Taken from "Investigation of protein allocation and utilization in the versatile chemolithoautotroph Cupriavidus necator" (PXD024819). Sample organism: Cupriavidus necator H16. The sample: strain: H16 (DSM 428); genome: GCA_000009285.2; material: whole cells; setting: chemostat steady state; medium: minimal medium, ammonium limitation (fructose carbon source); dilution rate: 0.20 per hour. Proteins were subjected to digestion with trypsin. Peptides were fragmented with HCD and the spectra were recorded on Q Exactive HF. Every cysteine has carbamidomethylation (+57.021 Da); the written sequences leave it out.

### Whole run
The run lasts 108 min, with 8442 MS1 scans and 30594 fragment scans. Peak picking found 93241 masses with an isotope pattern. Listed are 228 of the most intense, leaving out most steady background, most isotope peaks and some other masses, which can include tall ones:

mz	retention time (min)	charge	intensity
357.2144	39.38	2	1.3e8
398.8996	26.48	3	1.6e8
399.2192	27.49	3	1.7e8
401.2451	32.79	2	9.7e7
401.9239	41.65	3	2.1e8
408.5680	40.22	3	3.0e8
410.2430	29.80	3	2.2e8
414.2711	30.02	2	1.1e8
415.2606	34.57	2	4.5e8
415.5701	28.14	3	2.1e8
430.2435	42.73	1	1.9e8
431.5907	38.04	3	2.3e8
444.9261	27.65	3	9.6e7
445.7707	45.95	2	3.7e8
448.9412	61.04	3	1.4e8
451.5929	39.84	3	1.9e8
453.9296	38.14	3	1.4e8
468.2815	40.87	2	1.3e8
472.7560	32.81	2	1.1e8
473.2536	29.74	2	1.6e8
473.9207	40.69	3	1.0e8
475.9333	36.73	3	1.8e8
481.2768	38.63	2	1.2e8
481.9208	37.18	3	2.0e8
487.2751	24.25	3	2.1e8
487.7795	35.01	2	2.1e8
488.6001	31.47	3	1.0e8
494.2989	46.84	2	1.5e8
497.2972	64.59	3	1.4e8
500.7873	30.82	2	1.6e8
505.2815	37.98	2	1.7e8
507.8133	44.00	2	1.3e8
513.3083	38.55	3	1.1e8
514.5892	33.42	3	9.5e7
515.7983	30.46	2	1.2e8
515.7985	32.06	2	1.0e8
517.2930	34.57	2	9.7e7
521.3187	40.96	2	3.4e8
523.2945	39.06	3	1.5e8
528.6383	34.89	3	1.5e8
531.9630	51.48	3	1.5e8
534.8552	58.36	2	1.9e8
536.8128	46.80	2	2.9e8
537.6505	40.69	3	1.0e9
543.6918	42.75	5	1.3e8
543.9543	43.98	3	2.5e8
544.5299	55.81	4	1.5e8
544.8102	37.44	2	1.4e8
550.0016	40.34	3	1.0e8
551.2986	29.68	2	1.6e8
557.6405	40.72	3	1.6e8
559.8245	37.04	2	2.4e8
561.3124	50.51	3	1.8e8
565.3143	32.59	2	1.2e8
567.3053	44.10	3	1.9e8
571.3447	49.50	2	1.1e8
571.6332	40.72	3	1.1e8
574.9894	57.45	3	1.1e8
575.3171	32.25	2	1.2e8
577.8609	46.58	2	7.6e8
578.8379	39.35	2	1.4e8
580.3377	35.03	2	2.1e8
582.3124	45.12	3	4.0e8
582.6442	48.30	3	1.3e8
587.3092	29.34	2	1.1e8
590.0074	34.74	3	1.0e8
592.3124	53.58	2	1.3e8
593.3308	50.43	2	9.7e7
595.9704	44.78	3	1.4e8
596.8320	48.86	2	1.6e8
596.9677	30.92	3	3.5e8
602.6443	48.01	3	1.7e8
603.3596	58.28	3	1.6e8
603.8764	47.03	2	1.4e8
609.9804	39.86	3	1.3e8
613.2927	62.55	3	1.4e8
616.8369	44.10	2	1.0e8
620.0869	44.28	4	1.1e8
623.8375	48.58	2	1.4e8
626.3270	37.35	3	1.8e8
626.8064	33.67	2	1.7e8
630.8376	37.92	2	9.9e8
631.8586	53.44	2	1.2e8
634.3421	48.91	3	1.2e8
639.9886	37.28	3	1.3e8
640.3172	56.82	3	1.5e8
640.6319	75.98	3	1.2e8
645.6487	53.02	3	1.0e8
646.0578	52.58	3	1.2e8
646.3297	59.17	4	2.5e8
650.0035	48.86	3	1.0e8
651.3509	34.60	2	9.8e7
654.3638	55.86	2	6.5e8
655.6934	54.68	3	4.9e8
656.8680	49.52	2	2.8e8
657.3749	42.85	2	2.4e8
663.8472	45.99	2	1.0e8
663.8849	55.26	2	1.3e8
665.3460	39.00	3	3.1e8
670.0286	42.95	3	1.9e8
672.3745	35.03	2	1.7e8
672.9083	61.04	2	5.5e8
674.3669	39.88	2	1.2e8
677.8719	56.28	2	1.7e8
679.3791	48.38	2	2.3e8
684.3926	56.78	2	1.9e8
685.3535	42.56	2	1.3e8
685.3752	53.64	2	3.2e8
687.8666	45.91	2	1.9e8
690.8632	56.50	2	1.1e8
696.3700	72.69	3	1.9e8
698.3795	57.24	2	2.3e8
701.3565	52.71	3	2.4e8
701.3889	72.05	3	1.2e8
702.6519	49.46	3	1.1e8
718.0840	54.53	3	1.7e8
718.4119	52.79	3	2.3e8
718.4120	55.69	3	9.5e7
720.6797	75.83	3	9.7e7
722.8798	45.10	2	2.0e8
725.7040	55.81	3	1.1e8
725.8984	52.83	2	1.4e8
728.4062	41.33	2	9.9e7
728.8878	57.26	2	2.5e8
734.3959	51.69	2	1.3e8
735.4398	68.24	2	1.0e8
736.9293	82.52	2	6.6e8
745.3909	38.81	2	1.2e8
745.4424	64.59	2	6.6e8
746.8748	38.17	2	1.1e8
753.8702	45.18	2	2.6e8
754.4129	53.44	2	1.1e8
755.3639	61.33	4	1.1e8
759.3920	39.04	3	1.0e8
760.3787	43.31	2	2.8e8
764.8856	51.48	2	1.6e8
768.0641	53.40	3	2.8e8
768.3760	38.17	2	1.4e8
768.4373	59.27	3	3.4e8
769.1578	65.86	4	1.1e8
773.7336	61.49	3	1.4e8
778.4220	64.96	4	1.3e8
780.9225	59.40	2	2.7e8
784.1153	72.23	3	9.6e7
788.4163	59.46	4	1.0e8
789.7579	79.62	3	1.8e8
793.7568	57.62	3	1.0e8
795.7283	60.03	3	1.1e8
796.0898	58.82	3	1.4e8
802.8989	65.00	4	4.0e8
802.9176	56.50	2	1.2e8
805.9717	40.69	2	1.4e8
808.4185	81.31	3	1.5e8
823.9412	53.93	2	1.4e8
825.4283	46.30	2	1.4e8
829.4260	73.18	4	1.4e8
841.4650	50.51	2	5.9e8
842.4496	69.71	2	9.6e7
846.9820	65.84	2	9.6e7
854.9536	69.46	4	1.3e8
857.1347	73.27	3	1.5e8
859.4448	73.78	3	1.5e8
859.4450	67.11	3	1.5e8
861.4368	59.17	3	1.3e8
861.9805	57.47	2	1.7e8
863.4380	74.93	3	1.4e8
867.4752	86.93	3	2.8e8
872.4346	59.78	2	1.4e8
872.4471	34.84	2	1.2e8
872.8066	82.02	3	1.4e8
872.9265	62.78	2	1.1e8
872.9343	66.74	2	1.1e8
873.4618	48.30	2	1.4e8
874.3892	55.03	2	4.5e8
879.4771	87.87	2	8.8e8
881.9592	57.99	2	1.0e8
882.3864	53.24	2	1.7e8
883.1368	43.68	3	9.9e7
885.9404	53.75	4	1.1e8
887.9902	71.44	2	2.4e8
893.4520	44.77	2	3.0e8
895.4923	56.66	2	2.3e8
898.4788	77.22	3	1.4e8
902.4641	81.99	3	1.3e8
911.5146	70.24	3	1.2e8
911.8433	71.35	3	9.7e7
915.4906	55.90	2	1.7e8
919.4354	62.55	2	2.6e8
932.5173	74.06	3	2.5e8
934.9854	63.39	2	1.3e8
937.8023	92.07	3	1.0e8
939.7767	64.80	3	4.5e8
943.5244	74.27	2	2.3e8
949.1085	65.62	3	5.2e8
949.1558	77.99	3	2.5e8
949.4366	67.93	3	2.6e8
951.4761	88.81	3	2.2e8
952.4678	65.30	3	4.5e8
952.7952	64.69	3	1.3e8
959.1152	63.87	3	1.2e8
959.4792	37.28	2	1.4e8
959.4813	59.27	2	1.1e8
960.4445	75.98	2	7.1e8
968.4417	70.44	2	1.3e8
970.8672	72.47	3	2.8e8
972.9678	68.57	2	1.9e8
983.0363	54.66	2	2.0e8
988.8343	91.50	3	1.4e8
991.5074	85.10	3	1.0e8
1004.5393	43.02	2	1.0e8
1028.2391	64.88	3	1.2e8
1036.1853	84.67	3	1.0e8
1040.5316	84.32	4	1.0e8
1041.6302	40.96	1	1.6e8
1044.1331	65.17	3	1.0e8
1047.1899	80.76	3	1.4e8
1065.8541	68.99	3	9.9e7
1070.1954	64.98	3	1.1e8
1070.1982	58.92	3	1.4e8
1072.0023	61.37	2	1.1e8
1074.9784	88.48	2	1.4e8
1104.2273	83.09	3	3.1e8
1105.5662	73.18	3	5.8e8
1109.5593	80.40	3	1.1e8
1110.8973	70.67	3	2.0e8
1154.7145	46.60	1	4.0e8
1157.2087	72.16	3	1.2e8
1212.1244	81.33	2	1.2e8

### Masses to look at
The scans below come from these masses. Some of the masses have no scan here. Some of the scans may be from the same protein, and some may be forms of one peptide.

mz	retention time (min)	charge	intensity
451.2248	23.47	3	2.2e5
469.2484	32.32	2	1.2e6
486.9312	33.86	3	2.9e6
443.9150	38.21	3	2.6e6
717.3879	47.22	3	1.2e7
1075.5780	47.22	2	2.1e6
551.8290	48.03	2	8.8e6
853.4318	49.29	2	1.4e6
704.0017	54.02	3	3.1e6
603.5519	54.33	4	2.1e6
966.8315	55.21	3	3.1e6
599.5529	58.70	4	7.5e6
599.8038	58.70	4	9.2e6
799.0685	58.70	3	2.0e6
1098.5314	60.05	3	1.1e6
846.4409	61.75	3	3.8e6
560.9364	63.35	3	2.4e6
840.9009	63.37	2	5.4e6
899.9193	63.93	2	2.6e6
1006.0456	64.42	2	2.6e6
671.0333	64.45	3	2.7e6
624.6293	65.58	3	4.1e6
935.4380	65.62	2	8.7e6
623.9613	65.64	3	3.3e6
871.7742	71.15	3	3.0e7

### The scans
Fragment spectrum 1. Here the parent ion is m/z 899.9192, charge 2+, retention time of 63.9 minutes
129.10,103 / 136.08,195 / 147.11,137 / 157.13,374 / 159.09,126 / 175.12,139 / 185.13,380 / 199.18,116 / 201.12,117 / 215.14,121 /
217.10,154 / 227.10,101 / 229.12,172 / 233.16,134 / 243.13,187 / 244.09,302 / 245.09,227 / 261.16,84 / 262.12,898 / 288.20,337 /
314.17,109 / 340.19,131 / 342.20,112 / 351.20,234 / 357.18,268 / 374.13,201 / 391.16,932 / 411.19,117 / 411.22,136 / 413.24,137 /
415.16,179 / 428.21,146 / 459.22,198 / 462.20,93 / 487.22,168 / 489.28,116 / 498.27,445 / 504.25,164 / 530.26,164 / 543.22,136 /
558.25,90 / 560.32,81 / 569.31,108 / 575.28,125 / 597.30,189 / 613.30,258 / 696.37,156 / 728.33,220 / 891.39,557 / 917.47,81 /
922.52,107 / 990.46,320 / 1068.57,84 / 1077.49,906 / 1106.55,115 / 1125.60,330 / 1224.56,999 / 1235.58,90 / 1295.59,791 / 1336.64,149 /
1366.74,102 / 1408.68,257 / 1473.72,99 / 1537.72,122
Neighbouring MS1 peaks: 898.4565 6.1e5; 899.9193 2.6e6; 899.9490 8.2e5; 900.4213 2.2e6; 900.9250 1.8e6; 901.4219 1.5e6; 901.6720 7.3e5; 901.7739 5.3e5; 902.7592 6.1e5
Best hit: FNELAFSVYDDFGFK, almost certain
Identified fragments:
  147.11 y1
  351.20 y3
  498.27 y4
  613.30 y5
  728.33 y6
  891.39 y7
  990.46 y8
  1077.49 y9
  1224.56 y10
  1295.59 y11
  1408.68 y12
  1537.72 y13
  262.12 b2
  391.16 b3
  504.25 b4
  575.28 b5
  129.10 y1-H2O
  245.09 b2-NH3
  374.13 b3-NH3
  487.22 b4-NH3
  558.25 b5-NH3
  157.13 internal LA-CO
  185.13 internal LA
  215.14 internal EL-CO
  243.13 internal EL
  244.09 internal NE
  314.17 internal ELA
  357.18 internal NEL
  428.21 internal NELA
  136.08 immonium Y

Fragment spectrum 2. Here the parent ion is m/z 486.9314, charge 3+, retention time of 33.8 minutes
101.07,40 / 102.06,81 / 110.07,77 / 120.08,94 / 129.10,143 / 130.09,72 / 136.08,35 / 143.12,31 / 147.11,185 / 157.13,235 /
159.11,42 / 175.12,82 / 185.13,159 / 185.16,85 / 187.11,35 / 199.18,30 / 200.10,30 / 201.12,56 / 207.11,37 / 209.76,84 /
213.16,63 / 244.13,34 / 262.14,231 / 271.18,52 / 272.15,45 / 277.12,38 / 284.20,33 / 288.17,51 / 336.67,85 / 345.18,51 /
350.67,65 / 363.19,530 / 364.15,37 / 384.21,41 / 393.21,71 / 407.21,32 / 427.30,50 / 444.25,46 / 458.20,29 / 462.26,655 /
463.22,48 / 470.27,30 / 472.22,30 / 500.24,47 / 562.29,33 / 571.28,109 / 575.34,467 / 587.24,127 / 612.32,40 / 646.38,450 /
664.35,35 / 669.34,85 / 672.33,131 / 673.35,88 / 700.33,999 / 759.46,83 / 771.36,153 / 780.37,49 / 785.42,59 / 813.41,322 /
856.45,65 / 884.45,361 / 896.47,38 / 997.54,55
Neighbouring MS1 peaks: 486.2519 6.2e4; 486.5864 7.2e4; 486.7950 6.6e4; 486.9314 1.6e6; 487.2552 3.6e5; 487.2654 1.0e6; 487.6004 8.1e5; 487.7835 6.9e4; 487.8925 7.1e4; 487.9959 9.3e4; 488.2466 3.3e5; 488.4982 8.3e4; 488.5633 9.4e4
Best hit: IDRDAELAIVTDK, almost certain
Identified fragments:
  147.11 y1
  262.14 y2
  363.19 y3
  462.26 y4
  575.34 y5
  288.17 y5 2+
  646.38 y6
  759.46 y7
  673.35 y12 2+
  500.24 b4
  571.28 b5
  700.33 b6
  350.67 b6 2+
  813.41 b7
  407.21 b7 2+
  884.45 b8
  997.54 b9
  129.10 y1-H2O
  130.09 y1-NH3
  244.13 y2-H2O
  345.18 y3-H2O
  444.25 y4-H2O
  664.35 y12-H2O 2+
  201.12 a2
  672.33 a6
  785.42 a7
  856.45 a8
  157.13 internal LA-CO
  185.13 internal LA
  185.16 internal IV-CO
  213.16 internal IV
  284.20 internal AIV
  458.20 internal DRDA
  472.22 internal RDAE
  102.06 immonium E

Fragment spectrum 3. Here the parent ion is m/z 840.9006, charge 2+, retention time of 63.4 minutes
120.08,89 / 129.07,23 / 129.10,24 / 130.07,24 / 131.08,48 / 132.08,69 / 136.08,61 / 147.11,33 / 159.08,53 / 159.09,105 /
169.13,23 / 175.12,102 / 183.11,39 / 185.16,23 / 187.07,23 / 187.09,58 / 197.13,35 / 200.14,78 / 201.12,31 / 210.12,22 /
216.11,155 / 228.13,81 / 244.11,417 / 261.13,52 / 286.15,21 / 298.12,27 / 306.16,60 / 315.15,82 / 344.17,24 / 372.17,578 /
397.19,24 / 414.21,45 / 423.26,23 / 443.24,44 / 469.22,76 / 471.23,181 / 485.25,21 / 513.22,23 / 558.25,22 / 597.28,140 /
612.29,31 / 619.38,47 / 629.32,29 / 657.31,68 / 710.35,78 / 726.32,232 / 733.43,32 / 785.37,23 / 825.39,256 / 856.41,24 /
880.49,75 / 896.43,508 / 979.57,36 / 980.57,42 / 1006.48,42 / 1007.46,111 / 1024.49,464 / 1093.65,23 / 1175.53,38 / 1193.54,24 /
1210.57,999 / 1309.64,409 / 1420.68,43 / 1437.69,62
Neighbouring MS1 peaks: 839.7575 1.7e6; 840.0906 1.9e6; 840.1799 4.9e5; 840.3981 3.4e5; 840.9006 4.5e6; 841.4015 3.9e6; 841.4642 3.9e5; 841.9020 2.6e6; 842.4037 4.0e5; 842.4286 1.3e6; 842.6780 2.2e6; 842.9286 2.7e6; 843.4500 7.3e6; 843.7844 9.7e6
Best hit: GWQVWQAVEQYMR, almost certain
Identified fragments:
  175.12 y1
  306.16 y2
  469.22 y3
  597.28 y4
  726.32 y5
  825.39 y6
  896.43 y7
  1024.49 y8
  1210.57 y9
  1309.64 y10
  1437.69 y11
  244.11 b2
  372.17 b3
  471.23 b4
  657.31 b5
  785.37 b6
  856.41 b7
  1006.48 y8-H2O
  1007.46 y8-NH3
  1193.54 y9-NH3
  1420.68 y11-NH3
  710.35 y11-H2O 2+
  216.11 a2
  344.17 a3
  443.24 a4
  629.32 a5
  200.14 internal QV-CO
  228.13 internal QV
  286.15 internal VW
  315.15 internal WQ
  414.21 internal WQV
  485.25 internal VWQA
  136.08 immonium Y
  159.09 immonium W

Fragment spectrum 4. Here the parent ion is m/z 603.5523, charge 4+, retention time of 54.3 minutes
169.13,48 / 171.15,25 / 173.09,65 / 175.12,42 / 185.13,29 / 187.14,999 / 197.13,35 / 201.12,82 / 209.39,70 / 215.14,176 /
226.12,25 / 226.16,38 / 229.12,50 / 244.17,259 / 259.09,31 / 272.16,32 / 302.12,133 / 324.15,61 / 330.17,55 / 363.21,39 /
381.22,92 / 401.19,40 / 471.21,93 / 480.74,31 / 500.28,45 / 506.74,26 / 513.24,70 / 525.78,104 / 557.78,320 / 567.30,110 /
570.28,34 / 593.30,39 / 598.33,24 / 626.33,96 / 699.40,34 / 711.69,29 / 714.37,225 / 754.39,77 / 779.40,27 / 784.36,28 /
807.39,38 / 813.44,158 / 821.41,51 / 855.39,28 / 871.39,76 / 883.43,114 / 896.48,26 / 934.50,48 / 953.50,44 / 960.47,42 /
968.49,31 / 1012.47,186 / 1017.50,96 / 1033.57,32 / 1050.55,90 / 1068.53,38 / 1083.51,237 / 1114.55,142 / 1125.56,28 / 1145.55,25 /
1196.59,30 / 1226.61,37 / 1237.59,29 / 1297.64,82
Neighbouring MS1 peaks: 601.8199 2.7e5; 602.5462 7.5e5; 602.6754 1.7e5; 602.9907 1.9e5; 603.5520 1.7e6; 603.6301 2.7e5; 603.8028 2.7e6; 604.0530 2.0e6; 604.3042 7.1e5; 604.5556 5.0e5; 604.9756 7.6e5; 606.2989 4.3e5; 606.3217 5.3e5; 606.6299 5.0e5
Best hit: TLDLFHLQEEAPGM[Oxidation]VFWHPK, almost certain
Identified fragments:
  244.17 y2
  381.22 y3
  567.30 y4
  714.37 y5
  813.44 y6
  960.47 y7
  480.74 y7 2+
  1017.50 y8
  1114.55 y9
  557.78 y9 2+
  593.30 y10 2+
  215.14 b2
  330.17 b3
  1226.61 b10
  1297.64 b11
  226.16 y2-H2O
  363.21 y3-H2O
  896.48 y7-CH4SO
  953.50 y8-CH4SO
  1050.55 y9-CH4SO
  525.78 y9-CH4SO 2+
  197.13 b2-H2O
  187.14 a2
  201.12 internal LD-CO
  226.12 internal APG
  229.12 internal LD
  259.09 internal EE
  302.12 internal PGM[Oxidation]
  324.15 internal WH
  401.19 internal PGM[Oxidation]V
  471.21 internal FWH
  513.24 internal DLFH
  570.28 internal VFWH

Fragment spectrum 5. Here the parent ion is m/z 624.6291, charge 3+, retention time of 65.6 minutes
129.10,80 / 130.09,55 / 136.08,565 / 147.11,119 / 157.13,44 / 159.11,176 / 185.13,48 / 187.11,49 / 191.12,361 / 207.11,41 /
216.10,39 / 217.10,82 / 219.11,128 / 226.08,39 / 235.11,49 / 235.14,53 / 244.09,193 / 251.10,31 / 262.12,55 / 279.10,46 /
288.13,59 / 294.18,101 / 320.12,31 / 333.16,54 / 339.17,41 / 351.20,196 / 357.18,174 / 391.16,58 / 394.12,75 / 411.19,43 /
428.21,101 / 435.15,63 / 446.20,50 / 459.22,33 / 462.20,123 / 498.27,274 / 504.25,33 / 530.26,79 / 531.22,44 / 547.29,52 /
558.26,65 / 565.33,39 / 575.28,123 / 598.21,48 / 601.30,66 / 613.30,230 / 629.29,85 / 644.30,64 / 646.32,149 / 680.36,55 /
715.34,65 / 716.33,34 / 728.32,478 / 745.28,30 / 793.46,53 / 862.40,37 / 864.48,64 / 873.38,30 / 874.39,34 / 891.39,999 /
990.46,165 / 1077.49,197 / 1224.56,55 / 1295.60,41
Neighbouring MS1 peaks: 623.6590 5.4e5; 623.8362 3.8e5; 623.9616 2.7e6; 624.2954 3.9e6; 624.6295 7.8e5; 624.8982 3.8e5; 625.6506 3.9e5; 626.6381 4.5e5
Best hit: AFNELAFSVYDDFGFK as its M+2 isotope, almost certain
Identified fragments:
  147.11 y1
  294.18 y2
  351.20 y3
  498.27 y4
  613.30 y5
  728.32 y6
  891.39 y7
  446.20 y7 2+
  990.46 y8
  1077.49 y9
  1224.56 y10
  1295.60 y11
  219.11 b2
  333.16 b3
  462.20 b4
  575.28 b5
  646.32 b6
  129.10 y1-H2O
  130.09 y1-NH3
  873.38 y7-H2O
  558.26 b5-NH3
  629.29 b6-NH3
  862.40 b8-H2O
  191.12 a2
  547.29 a5
  157.13 internal LA-CO
  159.11 internal SV-CO
  185.13 internal LA
  187.11 internal SV
  207.11 internal FS-CO
  216.10 internal NE-CO
  217.10 internal FS-H2O
  226.08 internal NE-H2O
  235.11 internal FS
  244.09 internal NE
  251.10 internal YD-CO
  262.12 internal FN
  279.10 internal YD
  320.12 internal DFG
  339.17 internal NEL-H2O
  357.18 internal NEL
  391.16 internal FNE
  394.12 internal YDD
  428.21 internal NELA
  435.15 internal DDFG
  504.25 internal FNEL
  136.08 immonium Y

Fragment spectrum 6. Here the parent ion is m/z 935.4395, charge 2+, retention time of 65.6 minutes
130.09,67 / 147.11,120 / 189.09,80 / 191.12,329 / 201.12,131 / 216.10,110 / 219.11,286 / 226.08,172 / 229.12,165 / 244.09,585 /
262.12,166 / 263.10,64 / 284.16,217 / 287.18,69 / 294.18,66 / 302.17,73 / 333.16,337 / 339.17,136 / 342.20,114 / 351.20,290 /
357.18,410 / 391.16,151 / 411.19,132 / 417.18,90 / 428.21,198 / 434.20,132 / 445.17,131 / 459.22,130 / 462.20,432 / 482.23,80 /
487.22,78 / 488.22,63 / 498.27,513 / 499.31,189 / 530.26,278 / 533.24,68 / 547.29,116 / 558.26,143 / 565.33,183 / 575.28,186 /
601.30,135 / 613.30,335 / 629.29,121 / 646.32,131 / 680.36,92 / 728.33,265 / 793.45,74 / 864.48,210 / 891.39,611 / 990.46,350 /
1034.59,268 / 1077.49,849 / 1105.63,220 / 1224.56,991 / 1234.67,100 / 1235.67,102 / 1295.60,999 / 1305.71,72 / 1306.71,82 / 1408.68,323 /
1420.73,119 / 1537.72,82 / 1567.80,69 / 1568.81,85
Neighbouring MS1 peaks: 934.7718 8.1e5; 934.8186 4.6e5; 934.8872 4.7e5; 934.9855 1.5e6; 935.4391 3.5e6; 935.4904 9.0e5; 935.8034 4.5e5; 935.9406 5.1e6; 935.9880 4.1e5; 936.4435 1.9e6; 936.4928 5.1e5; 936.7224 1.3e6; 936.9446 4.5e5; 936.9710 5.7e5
Relative to scan 1, the neutral mass is about 71.04 Da heavier. Recurring here: that scan's y6, y7, y8, y9, y10, y11, y12 and y13. Shifted by that mass: scan 1's b2 to 333.16 (b3 here), b3 to 462.20 (b4 here), b4 to 575.28 (b5 here), b5 to 646.32 (b6 here).
Best hit: AFNELAFSVYDDFGFK, almost certain
Identified fragments:
  147.11 y1
  294.18 y2
  351.20 y3
  498.27 y4
  613.30 y5
  728.33 y6
  891.39 y7
  990.46 y8
  1077.49 y9
  1224.56 y10
  1295.60 y11
  1408.68 y12
  1537.72 y13
  219.11 b2
  333.16 b3
  462.20 b4
  575.28 b5
  646.32 b6
  130.09 y1-NH3
  487.22 y8-NH3 2+
  445.17 b4-NH3
  558.26 b5-NH3
  629.29 b6-NH3
  191.12 a2
  434.20 a4
  547.29 a5
  216.10 internal NE-CO
  226.08 internal NE-H2O
  244.09 internal NE
  262.12 internal FN
  263.10 internal DF
  339.17 internal NEL-H2O
  357.18 internal NEL
  391.16 internal FNE
  428.21 internal NELA
Probably mixed in: TSIFDAEAGIALDGTFIK, 2+, precursor 934.99. Ions: b2 189.09, b3 302.17, y5 565.33, y6 680.36, y8 864.48, y10 1034.59, y11 1105.63, y12 1234.67, y13 1305.71, y14 1420.73, y15 1567.80

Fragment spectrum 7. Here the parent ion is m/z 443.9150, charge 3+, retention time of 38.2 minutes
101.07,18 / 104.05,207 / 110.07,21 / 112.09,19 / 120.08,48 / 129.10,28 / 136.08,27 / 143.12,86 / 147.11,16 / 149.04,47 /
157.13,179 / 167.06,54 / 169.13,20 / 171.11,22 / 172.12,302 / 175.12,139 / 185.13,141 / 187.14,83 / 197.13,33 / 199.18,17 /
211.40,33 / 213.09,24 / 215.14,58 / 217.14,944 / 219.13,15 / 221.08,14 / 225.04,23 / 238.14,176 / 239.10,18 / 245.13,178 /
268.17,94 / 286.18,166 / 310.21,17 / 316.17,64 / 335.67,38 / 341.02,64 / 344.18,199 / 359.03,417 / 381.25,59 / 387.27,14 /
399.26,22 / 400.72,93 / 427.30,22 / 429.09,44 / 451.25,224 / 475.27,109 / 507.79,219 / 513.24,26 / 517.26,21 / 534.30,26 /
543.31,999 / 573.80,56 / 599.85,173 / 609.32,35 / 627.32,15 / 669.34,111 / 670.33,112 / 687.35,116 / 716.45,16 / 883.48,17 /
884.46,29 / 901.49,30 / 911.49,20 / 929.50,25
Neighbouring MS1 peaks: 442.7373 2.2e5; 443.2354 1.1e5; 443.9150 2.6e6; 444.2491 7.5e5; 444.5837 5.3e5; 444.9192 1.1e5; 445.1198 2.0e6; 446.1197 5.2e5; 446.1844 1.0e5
Best hit: MIAITLPDGSRR, almost certain
Identified fragments:
  175.12 y1
  475.27 y4
  238.14 y4 2+
  687.35 y6
  344.18 y6 2+
  400.72 y7 2+
  901.49 y8
  451.25 y8 2+
  507.79 y9 2+
  543.31 y10 2+
  599.85 y11 2+
  245.13 b2
  316.17 b3
  669.34 y6-H2O
  670.33 y6-NH3
  335.67 y6-NH3 2+
  883.48 y8-H2O
  884.46 y8-NH3
  534.30 y10-H2O 2+
  217.14 a2
  157.13 internal IA-CO
  185.13 internal IA
  187.14 internal IT-CO
  197.13 internal IT-H2O
  213.09 internal PD
  215.14 internal IT
  268.17 internal AIT-H2O
  286.18 internal AIT
  399.26 internal IAIT
  513.24 internal PDGSR
  104.05 immonium M
  112.09 immonium R-NH3

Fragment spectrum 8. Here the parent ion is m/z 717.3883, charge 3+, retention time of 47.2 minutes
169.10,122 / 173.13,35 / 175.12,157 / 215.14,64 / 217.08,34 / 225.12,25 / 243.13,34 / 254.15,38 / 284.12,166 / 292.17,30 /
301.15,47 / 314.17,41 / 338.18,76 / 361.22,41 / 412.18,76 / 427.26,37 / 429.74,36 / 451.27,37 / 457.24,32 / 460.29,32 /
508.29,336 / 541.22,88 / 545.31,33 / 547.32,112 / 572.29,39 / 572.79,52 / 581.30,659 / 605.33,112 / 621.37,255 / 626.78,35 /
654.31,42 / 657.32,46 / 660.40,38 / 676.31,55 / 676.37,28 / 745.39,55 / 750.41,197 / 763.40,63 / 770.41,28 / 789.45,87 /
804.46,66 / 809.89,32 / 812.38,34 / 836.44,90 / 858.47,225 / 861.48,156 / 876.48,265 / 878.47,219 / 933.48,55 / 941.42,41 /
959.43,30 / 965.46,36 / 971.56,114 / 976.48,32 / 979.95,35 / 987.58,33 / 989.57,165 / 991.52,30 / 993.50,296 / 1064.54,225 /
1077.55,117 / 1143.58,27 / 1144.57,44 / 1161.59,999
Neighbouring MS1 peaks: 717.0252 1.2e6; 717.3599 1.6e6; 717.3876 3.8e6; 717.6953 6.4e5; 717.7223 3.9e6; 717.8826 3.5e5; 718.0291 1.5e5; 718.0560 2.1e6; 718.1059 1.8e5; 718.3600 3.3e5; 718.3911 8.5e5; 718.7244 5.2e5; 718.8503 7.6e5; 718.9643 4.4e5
Best hit: YKAEIIASIPADQEIGLYR, almost certain
Identified fragments:
  175.12 y1
  338.18 y2
  451.27 y3
  508.29 y4
  621.37 y5
  750.41 y6
  878.47 y7
  993.50 y8
  1064.54 y9
  1161.59 y10
  581.30 y10 2+
  292.17 b2
  605.33 b5
  789.45 b7
  876.48 b8
  989.57 b9
  976.48 y8-NH3
  1143.58 y10-H2O
  1144.57 y10-NH3
  572.29 y10-H2O 2+
  572.79 y10-NH3 2+
  858.47 b8-H2O
  429.74 b8-H2O 2+
  971.56 b9-H2O
  169.10 internal PA
  215.14 internal EI-CO
  225.12 internal EI-H2O
  243.13 internal EI
  284.12 internal PAD
  314.17 internal AEI
  412.18 internal PADQ
  427.26 internal AEII
  541.22 internal PADQE
  654.31 internal PADQEI

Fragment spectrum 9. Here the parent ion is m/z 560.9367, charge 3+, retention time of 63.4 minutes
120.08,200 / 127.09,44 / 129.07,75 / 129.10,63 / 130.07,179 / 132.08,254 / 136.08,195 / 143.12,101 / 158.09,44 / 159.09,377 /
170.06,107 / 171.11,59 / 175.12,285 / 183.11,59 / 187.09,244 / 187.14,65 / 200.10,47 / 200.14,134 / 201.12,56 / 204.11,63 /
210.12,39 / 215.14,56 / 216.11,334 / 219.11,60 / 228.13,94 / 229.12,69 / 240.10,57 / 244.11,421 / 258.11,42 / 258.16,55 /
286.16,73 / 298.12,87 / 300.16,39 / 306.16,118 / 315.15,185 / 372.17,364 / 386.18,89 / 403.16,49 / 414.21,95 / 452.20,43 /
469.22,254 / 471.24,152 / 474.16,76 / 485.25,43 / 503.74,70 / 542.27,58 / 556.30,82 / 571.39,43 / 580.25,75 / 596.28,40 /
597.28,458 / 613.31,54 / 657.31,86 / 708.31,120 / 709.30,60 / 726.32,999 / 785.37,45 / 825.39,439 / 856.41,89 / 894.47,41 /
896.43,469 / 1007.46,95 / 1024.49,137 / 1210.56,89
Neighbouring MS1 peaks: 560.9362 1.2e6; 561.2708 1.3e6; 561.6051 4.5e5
The same neutral mass as scan 3, in a different charge state and at about the same time. The peaks in common include that scan's y2, y3, y4, y5, y6, y7, y8 and y9.
Best hit: GWQVWQAVEQYMR, almost certain
Identified fragments:
  175.12 y1
  306.16 y2
  469.22 y3
  597.28 y4
  726.32 y5
  825.39 y6
  896.43 y7
  1024.49 y8
  1210.56 y9
  244.11 b2
  372.17 b3
  471.24 b4
  657.31 b5
  785.37 b6
  856.41 b7
  158.09 y1-NH3
  452.20 y3-NH3
  580.25 y4-NH3
  708.31 y5-H2O
  709.30 y5-NH3
  1007.46 y8-NH3
  503.74 y8-H2O 2+
  216.11 a2
  143.12 internal AV-CO
  171.11 internal AV
  200.10 internal QA
  200.14 internal QV-CO
  201.12 internal VE-CO
  228.13 internal QV
  229.12 internal VE
  240.10 internal EQ-H2O
  258.11 internal EQ
  258.16 internal VW-CO
  286.16 internal VW
  300.16 internal AVE
  315.15 internal WQ
  386.18 internal WQA
  414.21 internal WQV
  485.25 internal VWQA
  136.08 immonium Y
  159.09 immonium W

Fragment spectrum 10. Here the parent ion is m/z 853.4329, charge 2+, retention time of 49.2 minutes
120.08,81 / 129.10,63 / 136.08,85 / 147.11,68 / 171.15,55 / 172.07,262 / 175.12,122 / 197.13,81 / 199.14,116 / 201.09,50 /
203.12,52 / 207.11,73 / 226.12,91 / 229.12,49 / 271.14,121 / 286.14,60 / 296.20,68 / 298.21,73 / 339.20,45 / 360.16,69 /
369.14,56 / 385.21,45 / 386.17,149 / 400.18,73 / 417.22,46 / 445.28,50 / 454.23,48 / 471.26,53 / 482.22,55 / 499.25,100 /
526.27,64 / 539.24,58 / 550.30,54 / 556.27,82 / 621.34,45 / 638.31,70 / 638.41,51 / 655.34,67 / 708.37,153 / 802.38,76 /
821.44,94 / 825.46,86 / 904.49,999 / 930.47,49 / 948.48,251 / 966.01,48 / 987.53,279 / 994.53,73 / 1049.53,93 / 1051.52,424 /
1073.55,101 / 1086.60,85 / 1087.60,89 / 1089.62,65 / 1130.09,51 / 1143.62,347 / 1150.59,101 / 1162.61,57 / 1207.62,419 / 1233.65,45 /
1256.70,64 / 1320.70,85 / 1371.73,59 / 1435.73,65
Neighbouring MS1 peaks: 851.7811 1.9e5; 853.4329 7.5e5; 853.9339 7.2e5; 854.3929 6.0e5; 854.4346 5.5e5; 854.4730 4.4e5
Best hit: GNVDLGVM[Oxidation]PVSAFVER, almost certain
Identified fragments:
  175.12 y1
  550.30 y4
  621.34 y5
  708.37 y6
  904.49 y8
  1051.52 y9
  526.27 y9 2+
  1150.59 y10
  1207.62 y11
  1320.70 y12
  1435.73 y13
  172.07 b2
  271.14 b3
  386.17 b4
  499.25 b5
  556.27 b6
  655.34 b7
  802.38 b8
  987.53 y9-CH4SO
  1086.60 y10-CH4SO
  1143.62 y11-CH4SO
  1256.70 y12-CH4SO
  1371.73 y13-CH4SO
  369.14 b4-NH3
  482.22 b5-NH3
  539.24 b6-NH3
  638.31 b7-NH3
  471.26 a5
  821.44 precursor-CH4SO 2+
  197.13 internal PV
  229.12 internal DL
  286.14 internal DLG
  385.21 internal VDLG
  417.22 internal LGVM[Oxidation]
  120.08 immonium F
  1087.60 y10-CH4SO M+1

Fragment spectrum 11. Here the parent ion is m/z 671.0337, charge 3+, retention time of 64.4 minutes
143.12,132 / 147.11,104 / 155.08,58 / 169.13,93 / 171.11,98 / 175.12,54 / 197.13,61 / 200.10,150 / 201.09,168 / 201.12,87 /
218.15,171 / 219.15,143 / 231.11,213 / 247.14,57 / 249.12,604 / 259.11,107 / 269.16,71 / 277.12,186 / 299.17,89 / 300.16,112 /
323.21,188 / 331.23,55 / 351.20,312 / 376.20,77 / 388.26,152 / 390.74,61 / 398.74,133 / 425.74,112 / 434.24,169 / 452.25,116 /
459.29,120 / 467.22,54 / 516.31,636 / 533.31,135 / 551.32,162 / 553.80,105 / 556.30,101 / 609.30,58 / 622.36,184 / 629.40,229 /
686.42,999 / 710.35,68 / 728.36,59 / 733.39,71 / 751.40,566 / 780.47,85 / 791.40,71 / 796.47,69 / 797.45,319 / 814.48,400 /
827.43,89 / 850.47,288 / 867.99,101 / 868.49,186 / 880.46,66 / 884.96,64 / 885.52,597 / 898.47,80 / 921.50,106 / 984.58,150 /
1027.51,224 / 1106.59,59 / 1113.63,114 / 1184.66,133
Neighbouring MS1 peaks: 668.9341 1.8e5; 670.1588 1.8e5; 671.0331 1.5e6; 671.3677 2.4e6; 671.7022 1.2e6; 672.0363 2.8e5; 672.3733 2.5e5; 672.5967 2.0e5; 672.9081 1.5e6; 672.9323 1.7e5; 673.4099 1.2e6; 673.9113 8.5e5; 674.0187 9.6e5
Best hit: EFPGPVTVAEVAQGIGAGLAK, almost certain
Identified fragments:
  147.11 y1
  218.15 y2
  331.23 y3
  388.26 y4
  459.29 y5
  516.31 y6
  629.40 y7
  686.42 y8
  814.48 y9
  885.52 y10
  984.58 y11
  1113.63 y12
  1184.66 y13
  867.99 y19 2+
  277.12 b2
  728.36 b7
  827.43 b8
  898.47 b9
  1027.51 b10
  201.12 y2-NH3
  797.45 y9-NH3
  868.49 y10-NH3
  259.11 b2-H2O
  609.30 b6-H2O
  710.35 b7-H2O
  880.46 b9-H2O
  249.12 a2
  143.12 internal VA-CO
  155.08 internal PG
  169.13 internal PV-CO
  171.11 internal VA
  197.13 internal PV
  200.10 internal AQ
  201.09 internal AE
  299.17 internal VAQ
  300.16 internal VAE
  351.20 internal PGPV
  452.25 internal PGPVT
  551.32 internal PGPVTV

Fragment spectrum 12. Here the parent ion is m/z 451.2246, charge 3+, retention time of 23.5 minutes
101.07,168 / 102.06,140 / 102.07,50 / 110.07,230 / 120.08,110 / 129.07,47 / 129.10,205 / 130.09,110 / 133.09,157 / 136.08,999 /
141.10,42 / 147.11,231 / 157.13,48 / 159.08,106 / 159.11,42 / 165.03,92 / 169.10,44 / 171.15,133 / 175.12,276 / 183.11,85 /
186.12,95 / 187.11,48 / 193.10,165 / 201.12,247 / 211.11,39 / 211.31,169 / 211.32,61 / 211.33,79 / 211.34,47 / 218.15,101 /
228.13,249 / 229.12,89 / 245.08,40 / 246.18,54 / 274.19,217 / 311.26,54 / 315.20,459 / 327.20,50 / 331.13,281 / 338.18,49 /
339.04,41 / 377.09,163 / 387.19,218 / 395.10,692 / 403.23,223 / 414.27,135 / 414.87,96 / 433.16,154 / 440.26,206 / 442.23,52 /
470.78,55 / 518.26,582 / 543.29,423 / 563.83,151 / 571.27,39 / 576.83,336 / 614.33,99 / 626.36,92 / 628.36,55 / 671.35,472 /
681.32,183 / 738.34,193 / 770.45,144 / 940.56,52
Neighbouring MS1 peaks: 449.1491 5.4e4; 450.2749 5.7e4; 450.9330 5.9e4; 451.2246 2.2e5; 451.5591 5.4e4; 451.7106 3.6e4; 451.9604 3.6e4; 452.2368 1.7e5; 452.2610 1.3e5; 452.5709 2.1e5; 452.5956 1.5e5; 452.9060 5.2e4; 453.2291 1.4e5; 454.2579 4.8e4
Best hit: GRLTDAGYDEVR, almost certain
Identified fragments:
  175.12 y1
  274.19 y2
  403.23 y3
  518.26 y4
  681.32 y5
  738.34 y6
  543.29 b5
  614.33 b6
  671.35 b7
  102.06 immonium E
  136.08 immonium Y

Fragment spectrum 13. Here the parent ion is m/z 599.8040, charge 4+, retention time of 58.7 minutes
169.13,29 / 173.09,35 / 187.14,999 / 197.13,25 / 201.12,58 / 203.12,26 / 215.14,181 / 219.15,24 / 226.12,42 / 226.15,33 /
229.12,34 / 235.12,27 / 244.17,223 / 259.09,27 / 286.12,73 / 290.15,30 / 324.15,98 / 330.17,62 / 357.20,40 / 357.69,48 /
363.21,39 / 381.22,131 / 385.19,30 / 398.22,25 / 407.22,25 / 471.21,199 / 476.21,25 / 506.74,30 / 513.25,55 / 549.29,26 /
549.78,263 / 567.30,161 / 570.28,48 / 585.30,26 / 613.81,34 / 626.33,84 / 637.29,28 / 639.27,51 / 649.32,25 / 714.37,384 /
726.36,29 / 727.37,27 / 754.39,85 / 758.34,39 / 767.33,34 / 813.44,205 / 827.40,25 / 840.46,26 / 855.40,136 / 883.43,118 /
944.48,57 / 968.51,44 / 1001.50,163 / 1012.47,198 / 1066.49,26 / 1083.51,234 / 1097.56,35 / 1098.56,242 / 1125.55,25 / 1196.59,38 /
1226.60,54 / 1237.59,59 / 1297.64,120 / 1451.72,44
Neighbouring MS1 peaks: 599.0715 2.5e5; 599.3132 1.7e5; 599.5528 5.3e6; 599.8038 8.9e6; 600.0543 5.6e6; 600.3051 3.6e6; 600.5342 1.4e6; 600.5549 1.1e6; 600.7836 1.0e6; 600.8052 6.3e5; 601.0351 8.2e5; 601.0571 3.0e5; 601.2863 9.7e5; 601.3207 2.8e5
Best hit: TLDLFHLQEEAPGMVFWHPK as its M+1 isotope, almost certain
Identified fragments:
  244.17 y2
  381.22 y3
  567.30 y4
  714.37 y5
  357.69 y5 2+
  813.44 y6
  407.22 y6 2+
  944.48 y7
  1001.50 y8
  1098.56 y9
  549.78 y9 2+
  585.30 y10 2+
  215.14 b2
  330.17 b3
  727.37 b6
  840.46 b7
  1097.56 b9
  549.29 b9 2+
  1226.60 b10
  613.81 b10 2+
  1297.64 b11
  649.32 b11 2+
  1451.72 b13
  726.36 b13 2+
  226.15 y2-H2O
  363.21 y3-H2O
  197.13 b2-H2O
  187.14 a2
  201.12 internal LD-CO
  226.12 internal APG
  229.12 internal LD
  235.12 internal HP
  259.09 internal EE
  286.12 internal PGM
  324.15 internal WH
  385.19 internal PGMV
  398.22 internal LFH
  471.21 internal FWH
  513.25 internal DLFH
  570.28 internal VFWH

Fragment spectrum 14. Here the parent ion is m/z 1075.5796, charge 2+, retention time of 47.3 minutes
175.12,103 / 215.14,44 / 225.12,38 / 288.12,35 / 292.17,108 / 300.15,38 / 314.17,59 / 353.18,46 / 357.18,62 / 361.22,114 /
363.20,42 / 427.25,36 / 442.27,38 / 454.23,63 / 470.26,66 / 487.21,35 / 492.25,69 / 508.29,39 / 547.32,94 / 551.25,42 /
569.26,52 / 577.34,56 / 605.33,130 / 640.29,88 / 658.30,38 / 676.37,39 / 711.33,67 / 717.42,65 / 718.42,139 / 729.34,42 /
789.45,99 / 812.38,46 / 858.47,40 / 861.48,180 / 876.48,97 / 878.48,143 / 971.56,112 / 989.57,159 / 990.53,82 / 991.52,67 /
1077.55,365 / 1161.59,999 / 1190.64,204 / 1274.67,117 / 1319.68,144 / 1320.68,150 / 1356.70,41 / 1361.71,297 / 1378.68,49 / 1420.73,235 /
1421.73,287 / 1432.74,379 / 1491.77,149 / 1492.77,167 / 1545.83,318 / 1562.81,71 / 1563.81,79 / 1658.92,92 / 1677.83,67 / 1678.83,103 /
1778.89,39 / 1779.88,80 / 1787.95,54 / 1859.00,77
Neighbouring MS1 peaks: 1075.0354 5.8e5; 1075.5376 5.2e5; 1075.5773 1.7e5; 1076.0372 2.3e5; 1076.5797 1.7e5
Same neutral mass as scan 8, at another charge and at about the same time. The peaks in common include scan 8's b5, b7, b8, b9, y1, y4, y7 and y10.
Best hit: YKAEIIASIPADQEIGLYR, almost certain
Identified fragments:
  175.12 y1
  508.29 y4
  878.48 y7
  1161.59 y10
  1274.67 y11
  1361.71 y12
  1432.74 y13
  1545.83 y14
  1658.92 y15
  1787.95 y16
  1859.00 y17
  292.17 b2
  363.20 b3
  492.25 b4
  605.33 b5
  718.42 b6
  789.45 b7
  876.48 b8
  989.57 b9
  858.47 b8-H2O
  971.56 b9-H2O
  577.34 a5
  300.15 internal EIG
  314.17 internal AEI
  427.25 internal AEII
  442.27 internal KAEI

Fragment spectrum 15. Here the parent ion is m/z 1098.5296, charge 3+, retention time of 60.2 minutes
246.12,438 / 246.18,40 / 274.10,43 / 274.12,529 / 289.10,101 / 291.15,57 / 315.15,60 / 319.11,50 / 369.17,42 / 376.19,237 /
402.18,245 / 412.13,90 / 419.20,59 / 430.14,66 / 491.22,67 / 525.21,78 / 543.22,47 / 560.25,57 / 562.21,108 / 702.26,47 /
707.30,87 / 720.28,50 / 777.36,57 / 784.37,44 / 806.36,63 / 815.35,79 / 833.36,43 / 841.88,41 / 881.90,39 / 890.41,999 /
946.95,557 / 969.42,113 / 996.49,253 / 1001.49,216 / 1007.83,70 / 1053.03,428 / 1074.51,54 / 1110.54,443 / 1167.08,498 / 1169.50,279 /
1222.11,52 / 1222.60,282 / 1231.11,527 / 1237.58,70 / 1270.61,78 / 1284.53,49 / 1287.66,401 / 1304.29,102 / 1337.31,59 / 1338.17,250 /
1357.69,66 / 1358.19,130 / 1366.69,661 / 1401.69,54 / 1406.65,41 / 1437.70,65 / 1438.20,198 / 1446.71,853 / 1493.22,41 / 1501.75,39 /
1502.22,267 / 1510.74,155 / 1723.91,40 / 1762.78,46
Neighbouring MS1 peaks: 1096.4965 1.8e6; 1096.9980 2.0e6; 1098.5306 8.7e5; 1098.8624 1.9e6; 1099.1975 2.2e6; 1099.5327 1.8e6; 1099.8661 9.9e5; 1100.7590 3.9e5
Best hit: SWQCGTLQLDLVLPERLDAEYVSEDNSR, almost certain
Identified fragments:
  376.19 y3
  491.22 y4
  707.30 y6
  806.36 y7
  969.42 y8
  1169.50 y10
  1284.53 y11
  777.36 y13 2+
  841.88 y14 2+
  890.41 y15 2+
  946.95 y16 2+
  996.49 y17 2+
  1053.03 y18 2+
  1110.54 y19 2+
  1167.08 y20 2+
  1231.11 y21 2+
  1287.66 y22 2+
  1338.17 y23 2+
  1366.69 y24 2+
  1446.71 y25 2+
  1510.74 y26 2+
  274.12 b2
  402.18 b3
  562.21 b4
  720.28 b6
  833.36 b7
  1074.51 b9
  1401.69 b12
  1762.78 y15-NH3
  881.90 y15-NH3 2+
  1222.11 y21-H2O 2+
  1222.60 y21-NH3 2+
  1357.69 y24-H2O 2+
  1358.19 y24-NH3 2+
  1437.70 y25-H2O 2+
  1438.20 y25-NH3 2+
  1502.22 y26-NH3 2+
  702.26 b6-H2O
  815.35 b7-H2O
  246.12 a2
  289.10 internal QC
  315.15 internal WQ
  319.11 internal CGT

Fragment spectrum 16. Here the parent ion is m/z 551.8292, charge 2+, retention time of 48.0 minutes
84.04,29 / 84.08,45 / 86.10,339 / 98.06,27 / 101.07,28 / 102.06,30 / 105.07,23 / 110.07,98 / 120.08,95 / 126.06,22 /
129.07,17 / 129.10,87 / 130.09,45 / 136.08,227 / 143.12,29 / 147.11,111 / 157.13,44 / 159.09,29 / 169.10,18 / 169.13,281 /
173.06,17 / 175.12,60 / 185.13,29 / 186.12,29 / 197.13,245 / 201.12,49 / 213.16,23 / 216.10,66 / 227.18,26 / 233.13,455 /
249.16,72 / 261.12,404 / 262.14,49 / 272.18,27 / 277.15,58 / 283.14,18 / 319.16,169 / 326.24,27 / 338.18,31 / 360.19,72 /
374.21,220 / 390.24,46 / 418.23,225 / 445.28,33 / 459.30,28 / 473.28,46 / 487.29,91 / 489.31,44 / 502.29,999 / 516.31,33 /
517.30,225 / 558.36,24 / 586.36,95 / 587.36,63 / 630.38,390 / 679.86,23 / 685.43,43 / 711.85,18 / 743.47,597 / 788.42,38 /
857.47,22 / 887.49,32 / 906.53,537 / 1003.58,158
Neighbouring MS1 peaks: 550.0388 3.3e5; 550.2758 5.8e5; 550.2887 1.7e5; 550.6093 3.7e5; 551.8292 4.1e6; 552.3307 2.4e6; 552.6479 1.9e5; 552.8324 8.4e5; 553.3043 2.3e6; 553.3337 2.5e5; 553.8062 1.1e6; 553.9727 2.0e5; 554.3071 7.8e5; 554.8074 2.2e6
Best hit: VPYLLVVGDK, almost certain
Identified fragments:
  147.11 y1
  262.14 y2
  319.16 y3
  418.23 y4
  517.30 y5
  630.38 y6
  743.47 y7
  906.53 y8
  1003.58 y9
  502.29 y9 2+
  197.13 b2
  360.19 b3
  473.28 b4
  586.36 b5
  685.43 b6
  129.10 y1-H2O
  130.09 y1-NH3
  169.13 a2
  445.28 a4
  558.36 a5
  173.06 internal GD
  213.16 internal LV
  227.18 internal LL
  233.13 internal PY-CO
  249.16 internal YL-CO
  261.12 internal PY
  277.15 internal YL
  326.24 internal LLV
  374.21 internal PYL
  390.24 internal YLL
  487.29 internal PYLL
  489.31 internal YLLV
  84.08 immonium K-NH3
  86.10 immonium L/I
  136.08 immonium Y

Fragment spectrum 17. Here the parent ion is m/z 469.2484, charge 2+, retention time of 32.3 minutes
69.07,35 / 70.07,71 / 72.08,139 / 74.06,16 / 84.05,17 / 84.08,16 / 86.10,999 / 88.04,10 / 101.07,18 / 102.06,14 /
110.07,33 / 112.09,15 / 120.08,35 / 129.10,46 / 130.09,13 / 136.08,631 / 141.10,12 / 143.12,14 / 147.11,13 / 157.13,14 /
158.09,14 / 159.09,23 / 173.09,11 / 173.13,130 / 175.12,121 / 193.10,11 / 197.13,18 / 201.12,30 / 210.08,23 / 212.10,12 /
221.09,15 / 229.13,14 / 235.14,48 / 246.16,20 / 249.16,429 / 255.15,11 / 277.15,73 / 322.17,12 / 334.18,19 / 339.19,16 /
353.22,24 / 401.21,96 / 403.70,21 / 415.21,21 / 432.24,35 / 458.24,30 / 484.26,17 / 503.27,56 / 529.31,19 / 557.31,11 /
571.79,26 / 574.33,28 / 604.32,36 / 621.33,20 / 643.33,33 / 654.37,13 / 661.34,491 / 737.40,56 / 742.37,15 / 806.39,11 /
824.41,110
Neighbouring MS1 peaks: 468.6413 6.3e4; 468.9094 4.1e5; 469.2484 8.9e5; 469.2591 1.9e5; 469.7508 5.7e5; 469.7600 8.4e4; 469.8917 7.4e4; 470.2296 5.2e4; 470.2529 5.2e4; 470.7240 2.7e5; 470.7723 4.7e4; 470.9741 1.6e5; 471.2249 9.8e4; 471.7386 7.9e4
Best hit: IYGTAWAR, almost certain
Identified fragments:
  175.12 y1
  246.16 y2
  432.24 y3
  503.27 y4
  604.32 y5
  661.34 y6
  824.41 y7
  277.15 b2
  334.18 b3
  158.09 y1-NH3
  229.13 y2-NH3
  415.21 y3-NH3
  643.33 y6-H2O
  322.17 y6-H2O 2+
  806.39 y7-H2O
  403.70 y7-H2O 2+
  249.16 a2
  173.09 internal TA
  193.10 internal YG-CO
  221.09 internal YG
  74.06 immonium T
  86.10 immonium L/I
  112.09 immonium R-NH3
  136.08 immonium Y
  159.09 immonium W

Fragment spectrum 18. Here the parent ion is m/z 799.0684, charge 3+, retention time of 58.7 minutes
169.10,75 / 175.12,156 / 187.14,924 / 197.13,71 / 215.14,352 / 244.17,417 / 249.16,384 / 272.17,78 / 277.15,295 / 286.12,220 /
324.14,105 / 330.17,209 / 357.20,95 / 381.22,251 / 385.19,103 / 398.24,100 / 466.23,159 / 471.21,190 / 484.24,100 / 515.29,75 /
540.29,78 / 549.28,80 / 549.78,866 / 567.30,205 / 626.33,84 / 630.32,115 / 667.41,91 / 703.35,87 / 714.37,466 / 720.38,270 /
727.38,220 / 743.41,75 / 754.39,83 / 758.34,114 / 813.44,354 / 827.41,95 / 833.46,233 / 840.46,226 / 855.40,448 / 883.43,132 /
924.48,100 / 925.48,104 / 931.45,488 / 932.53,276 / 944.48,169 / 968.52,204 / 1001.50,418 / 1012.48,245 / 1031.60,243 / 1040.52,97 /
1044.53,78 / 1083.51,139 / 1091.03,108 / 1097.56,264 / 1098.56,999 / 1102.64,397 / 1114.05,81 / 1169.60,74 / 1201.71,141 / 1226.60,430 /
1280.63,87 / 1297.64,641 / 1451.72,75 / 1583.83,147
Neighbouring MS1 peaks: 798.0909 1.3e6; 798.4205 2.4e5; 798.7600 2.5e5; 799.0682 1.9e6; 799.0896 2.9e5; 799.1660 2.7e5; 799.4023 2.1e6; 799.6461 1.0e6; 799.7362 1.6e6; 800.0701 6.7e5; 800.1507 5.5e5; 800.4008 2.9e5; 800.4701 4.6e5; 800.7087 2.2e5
Relative to scan 4, this peptide measures about 16.00 Da lighter. The peaks in common include that scan's b3, b10, b11, y2, y3, y4, y5 and y6. Moved by the same mass, divided by the ion's charge: scan 4's y7 to 944.48, y8 to 1001.50, y9 to 1098.56, y9 2+ to 549.78.
Best hit: TLDLFHLQEEAPGMVFWHPK, almost certain
Identified fragments:
  244.17 y2
  381.22 y3
  567.30 y4
  714.37 y5
  813.44 y6
  944.48 y7
  1001.50 y8
  1098.56 y9
  549.78 y9 2+
  1169.60 y10
  1091.03 y18 2+
  215.14 b2
  330.17 b3
  727.38 b6
  840.46 b7
  968.52 b8
  1097.56 b9
  549.28 b9 2+
  1226.60 b10
  1297.64 b11
  1451.72 b13
  197.13 b2-H2O
  1280.63 b11-NH3
  187.14 a2
  169.10 internal AP
  286.12 internal PGM
  324.14 internal WH
  385.19 internal PGMV
  471.21 internal FWH
Probably mixed in: LGVQVAVVIGGGNIFR, 2+, precursor 799.97. Ions: y1 175.12, b4 398.24, b7 667.41, y7 720.38, y8 833.46, y9 932.53, y10 1031.60, y11 1102.64, y12 1201.71

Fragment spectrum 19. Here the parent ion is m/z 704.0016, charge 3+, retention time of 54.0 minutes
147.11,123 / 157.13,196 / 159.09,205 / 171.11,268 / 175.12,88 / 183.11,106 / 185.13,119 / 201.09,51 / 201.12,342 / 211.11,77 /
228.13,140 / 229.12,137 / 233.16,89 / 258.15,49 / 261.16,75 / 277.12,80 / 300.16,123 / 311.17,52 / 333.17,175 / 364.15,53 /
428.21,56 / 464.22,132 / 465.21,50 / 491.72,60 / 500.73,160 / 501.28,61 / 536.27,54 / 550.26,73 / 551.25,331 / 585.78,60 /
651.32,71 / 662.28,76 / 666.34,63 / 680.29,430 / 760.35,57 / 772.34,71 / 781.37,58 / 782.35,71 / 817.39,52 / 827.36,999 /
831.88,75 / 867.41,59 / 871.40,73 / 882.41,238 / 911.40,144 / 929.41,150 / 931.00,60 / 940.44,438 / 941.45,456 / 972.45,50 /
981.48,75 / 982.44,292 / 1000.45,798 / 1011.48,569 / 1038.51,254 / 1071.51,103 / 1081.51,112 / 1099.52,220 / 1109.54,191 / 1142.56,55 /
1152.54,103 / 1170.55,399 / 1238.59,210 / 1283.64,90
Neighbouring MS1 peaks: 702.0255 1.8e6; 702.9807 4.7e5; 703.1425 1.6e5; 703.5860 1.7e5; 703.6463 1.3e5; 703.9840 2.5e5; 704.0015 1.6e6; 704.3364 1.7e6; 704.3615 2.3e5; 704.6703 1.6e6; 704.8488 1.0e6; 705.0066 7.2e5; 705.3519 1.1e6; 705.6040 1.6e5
Best hit: EVWNRDEAVALFESMGEK, almost certain
Identified fragments:
  147.11 y1
  333.17 y3
  464.22 y4
  551.25 y5
  680.29 y6
  827.36 y7
  940.44 y8
  1011.48 y9
  941.45 y16 2+
  229.12 b2
  929.41 b7
  465.21 b7 2+
  1000.45 b8
  500.73 b8 2+
  1099.52 b9
  550.26 b9 2+
  1170.55 b10
  585.78 b10 2+
  1283.64 b11
  982.44 b17 2+
  258.15 y2-H2O
  662.28 y6-H2O
  211.11 b2-H2O
  782.35 b6-H2O
  911.40 b7-H2O
  491.72 b8-H2O 2+
  1081.51 b9-H2O
  1152.54 b10-H2O
  201.12 a2
  972.45 a8
  1142.56 a10
  157.13 internal AL-CO
  171.11 internal AV
  185.13 internal AL
  201.09 internal EA
  233.16 internal LF-CO
  261.16 internal LF
  277.12 internal FE
  300.16 internal EAV
  364.15 internal FES
  159.09 immonium W

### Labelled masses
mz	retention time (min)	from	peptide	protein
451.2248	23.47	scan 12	GRLTDAGYDEVR	thrS
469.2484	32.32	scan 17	IYGTAWAR	thrS
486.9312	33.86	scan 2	IDRDAELAIVTDK	thrS
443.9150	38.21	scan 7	MIAITLPDGSRR	thrS
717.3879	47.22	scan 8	YKAEIIASIPADQEIGLYR	thrS
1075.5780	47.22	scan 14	YKAEIIASIPADQEIGLYR	thrS
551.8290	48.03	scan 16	VPYLLVVGDK	thrS
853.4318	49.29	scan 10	GNVDLGVM[Oxidation]PVSAFVER	thrS
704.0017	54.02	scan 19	EVWNRDEAVALFESMGEK	thrS
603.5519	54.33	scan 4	TLDLFHLQEEAPGM[Oxidation]VFWHPK	thrS
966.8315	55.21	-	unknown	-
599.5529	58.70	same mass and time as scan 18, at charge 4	TLDLFHLQEEAPGMVFWHPK	thrS
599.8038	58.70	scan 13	TLDLFHLQEEAPGMVFWHPK as its M+1 isotope	thrS
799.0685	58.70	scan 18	TLDLFHLQEEAPGMVFWHPK	thrS
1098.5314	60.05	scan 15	SWQCGTLQLDLVLPERLDAEYVSEDNSR	thrS
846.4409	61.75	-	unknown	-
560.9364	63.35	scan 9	GWQVWQAVEQYMR	thrS
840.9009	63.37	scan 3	GWQVWQAVEQYMR	thrS
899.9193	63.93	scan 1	FNELAFSVYDDFGFK	thrS
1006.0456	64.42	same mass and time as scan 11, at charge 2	EFPGPVTVAEVAQGIGAGLAK	thrS
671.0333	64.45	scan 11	EFPGPVTVAEVAQGIGAGLAK	thrS
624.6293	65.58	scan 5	AFNELAFSVYDDFGFK as its M+2 isotope	thrS
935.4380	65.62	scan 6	AFNELAFSVYDDFGFK	thrS
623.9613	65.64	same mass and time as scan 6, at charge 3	AFNELAFSVYDDFGFK	thrS
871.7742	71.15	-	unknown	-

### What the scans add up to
- Scans 1, 2, 3, 4, 5, 6, 7, 8, 9, 10, 11, 12, 13, 14, 15, 16, 17, 18 and 19: 14 peptides of Threonine--tRNA ligase (thrS, Q0KBZ3). These scans cover residues 1-33, 51-63, 137-173, 217-224, 249-293, 398-413, 476-503, 589-598 and 611-626 of its 635 residues.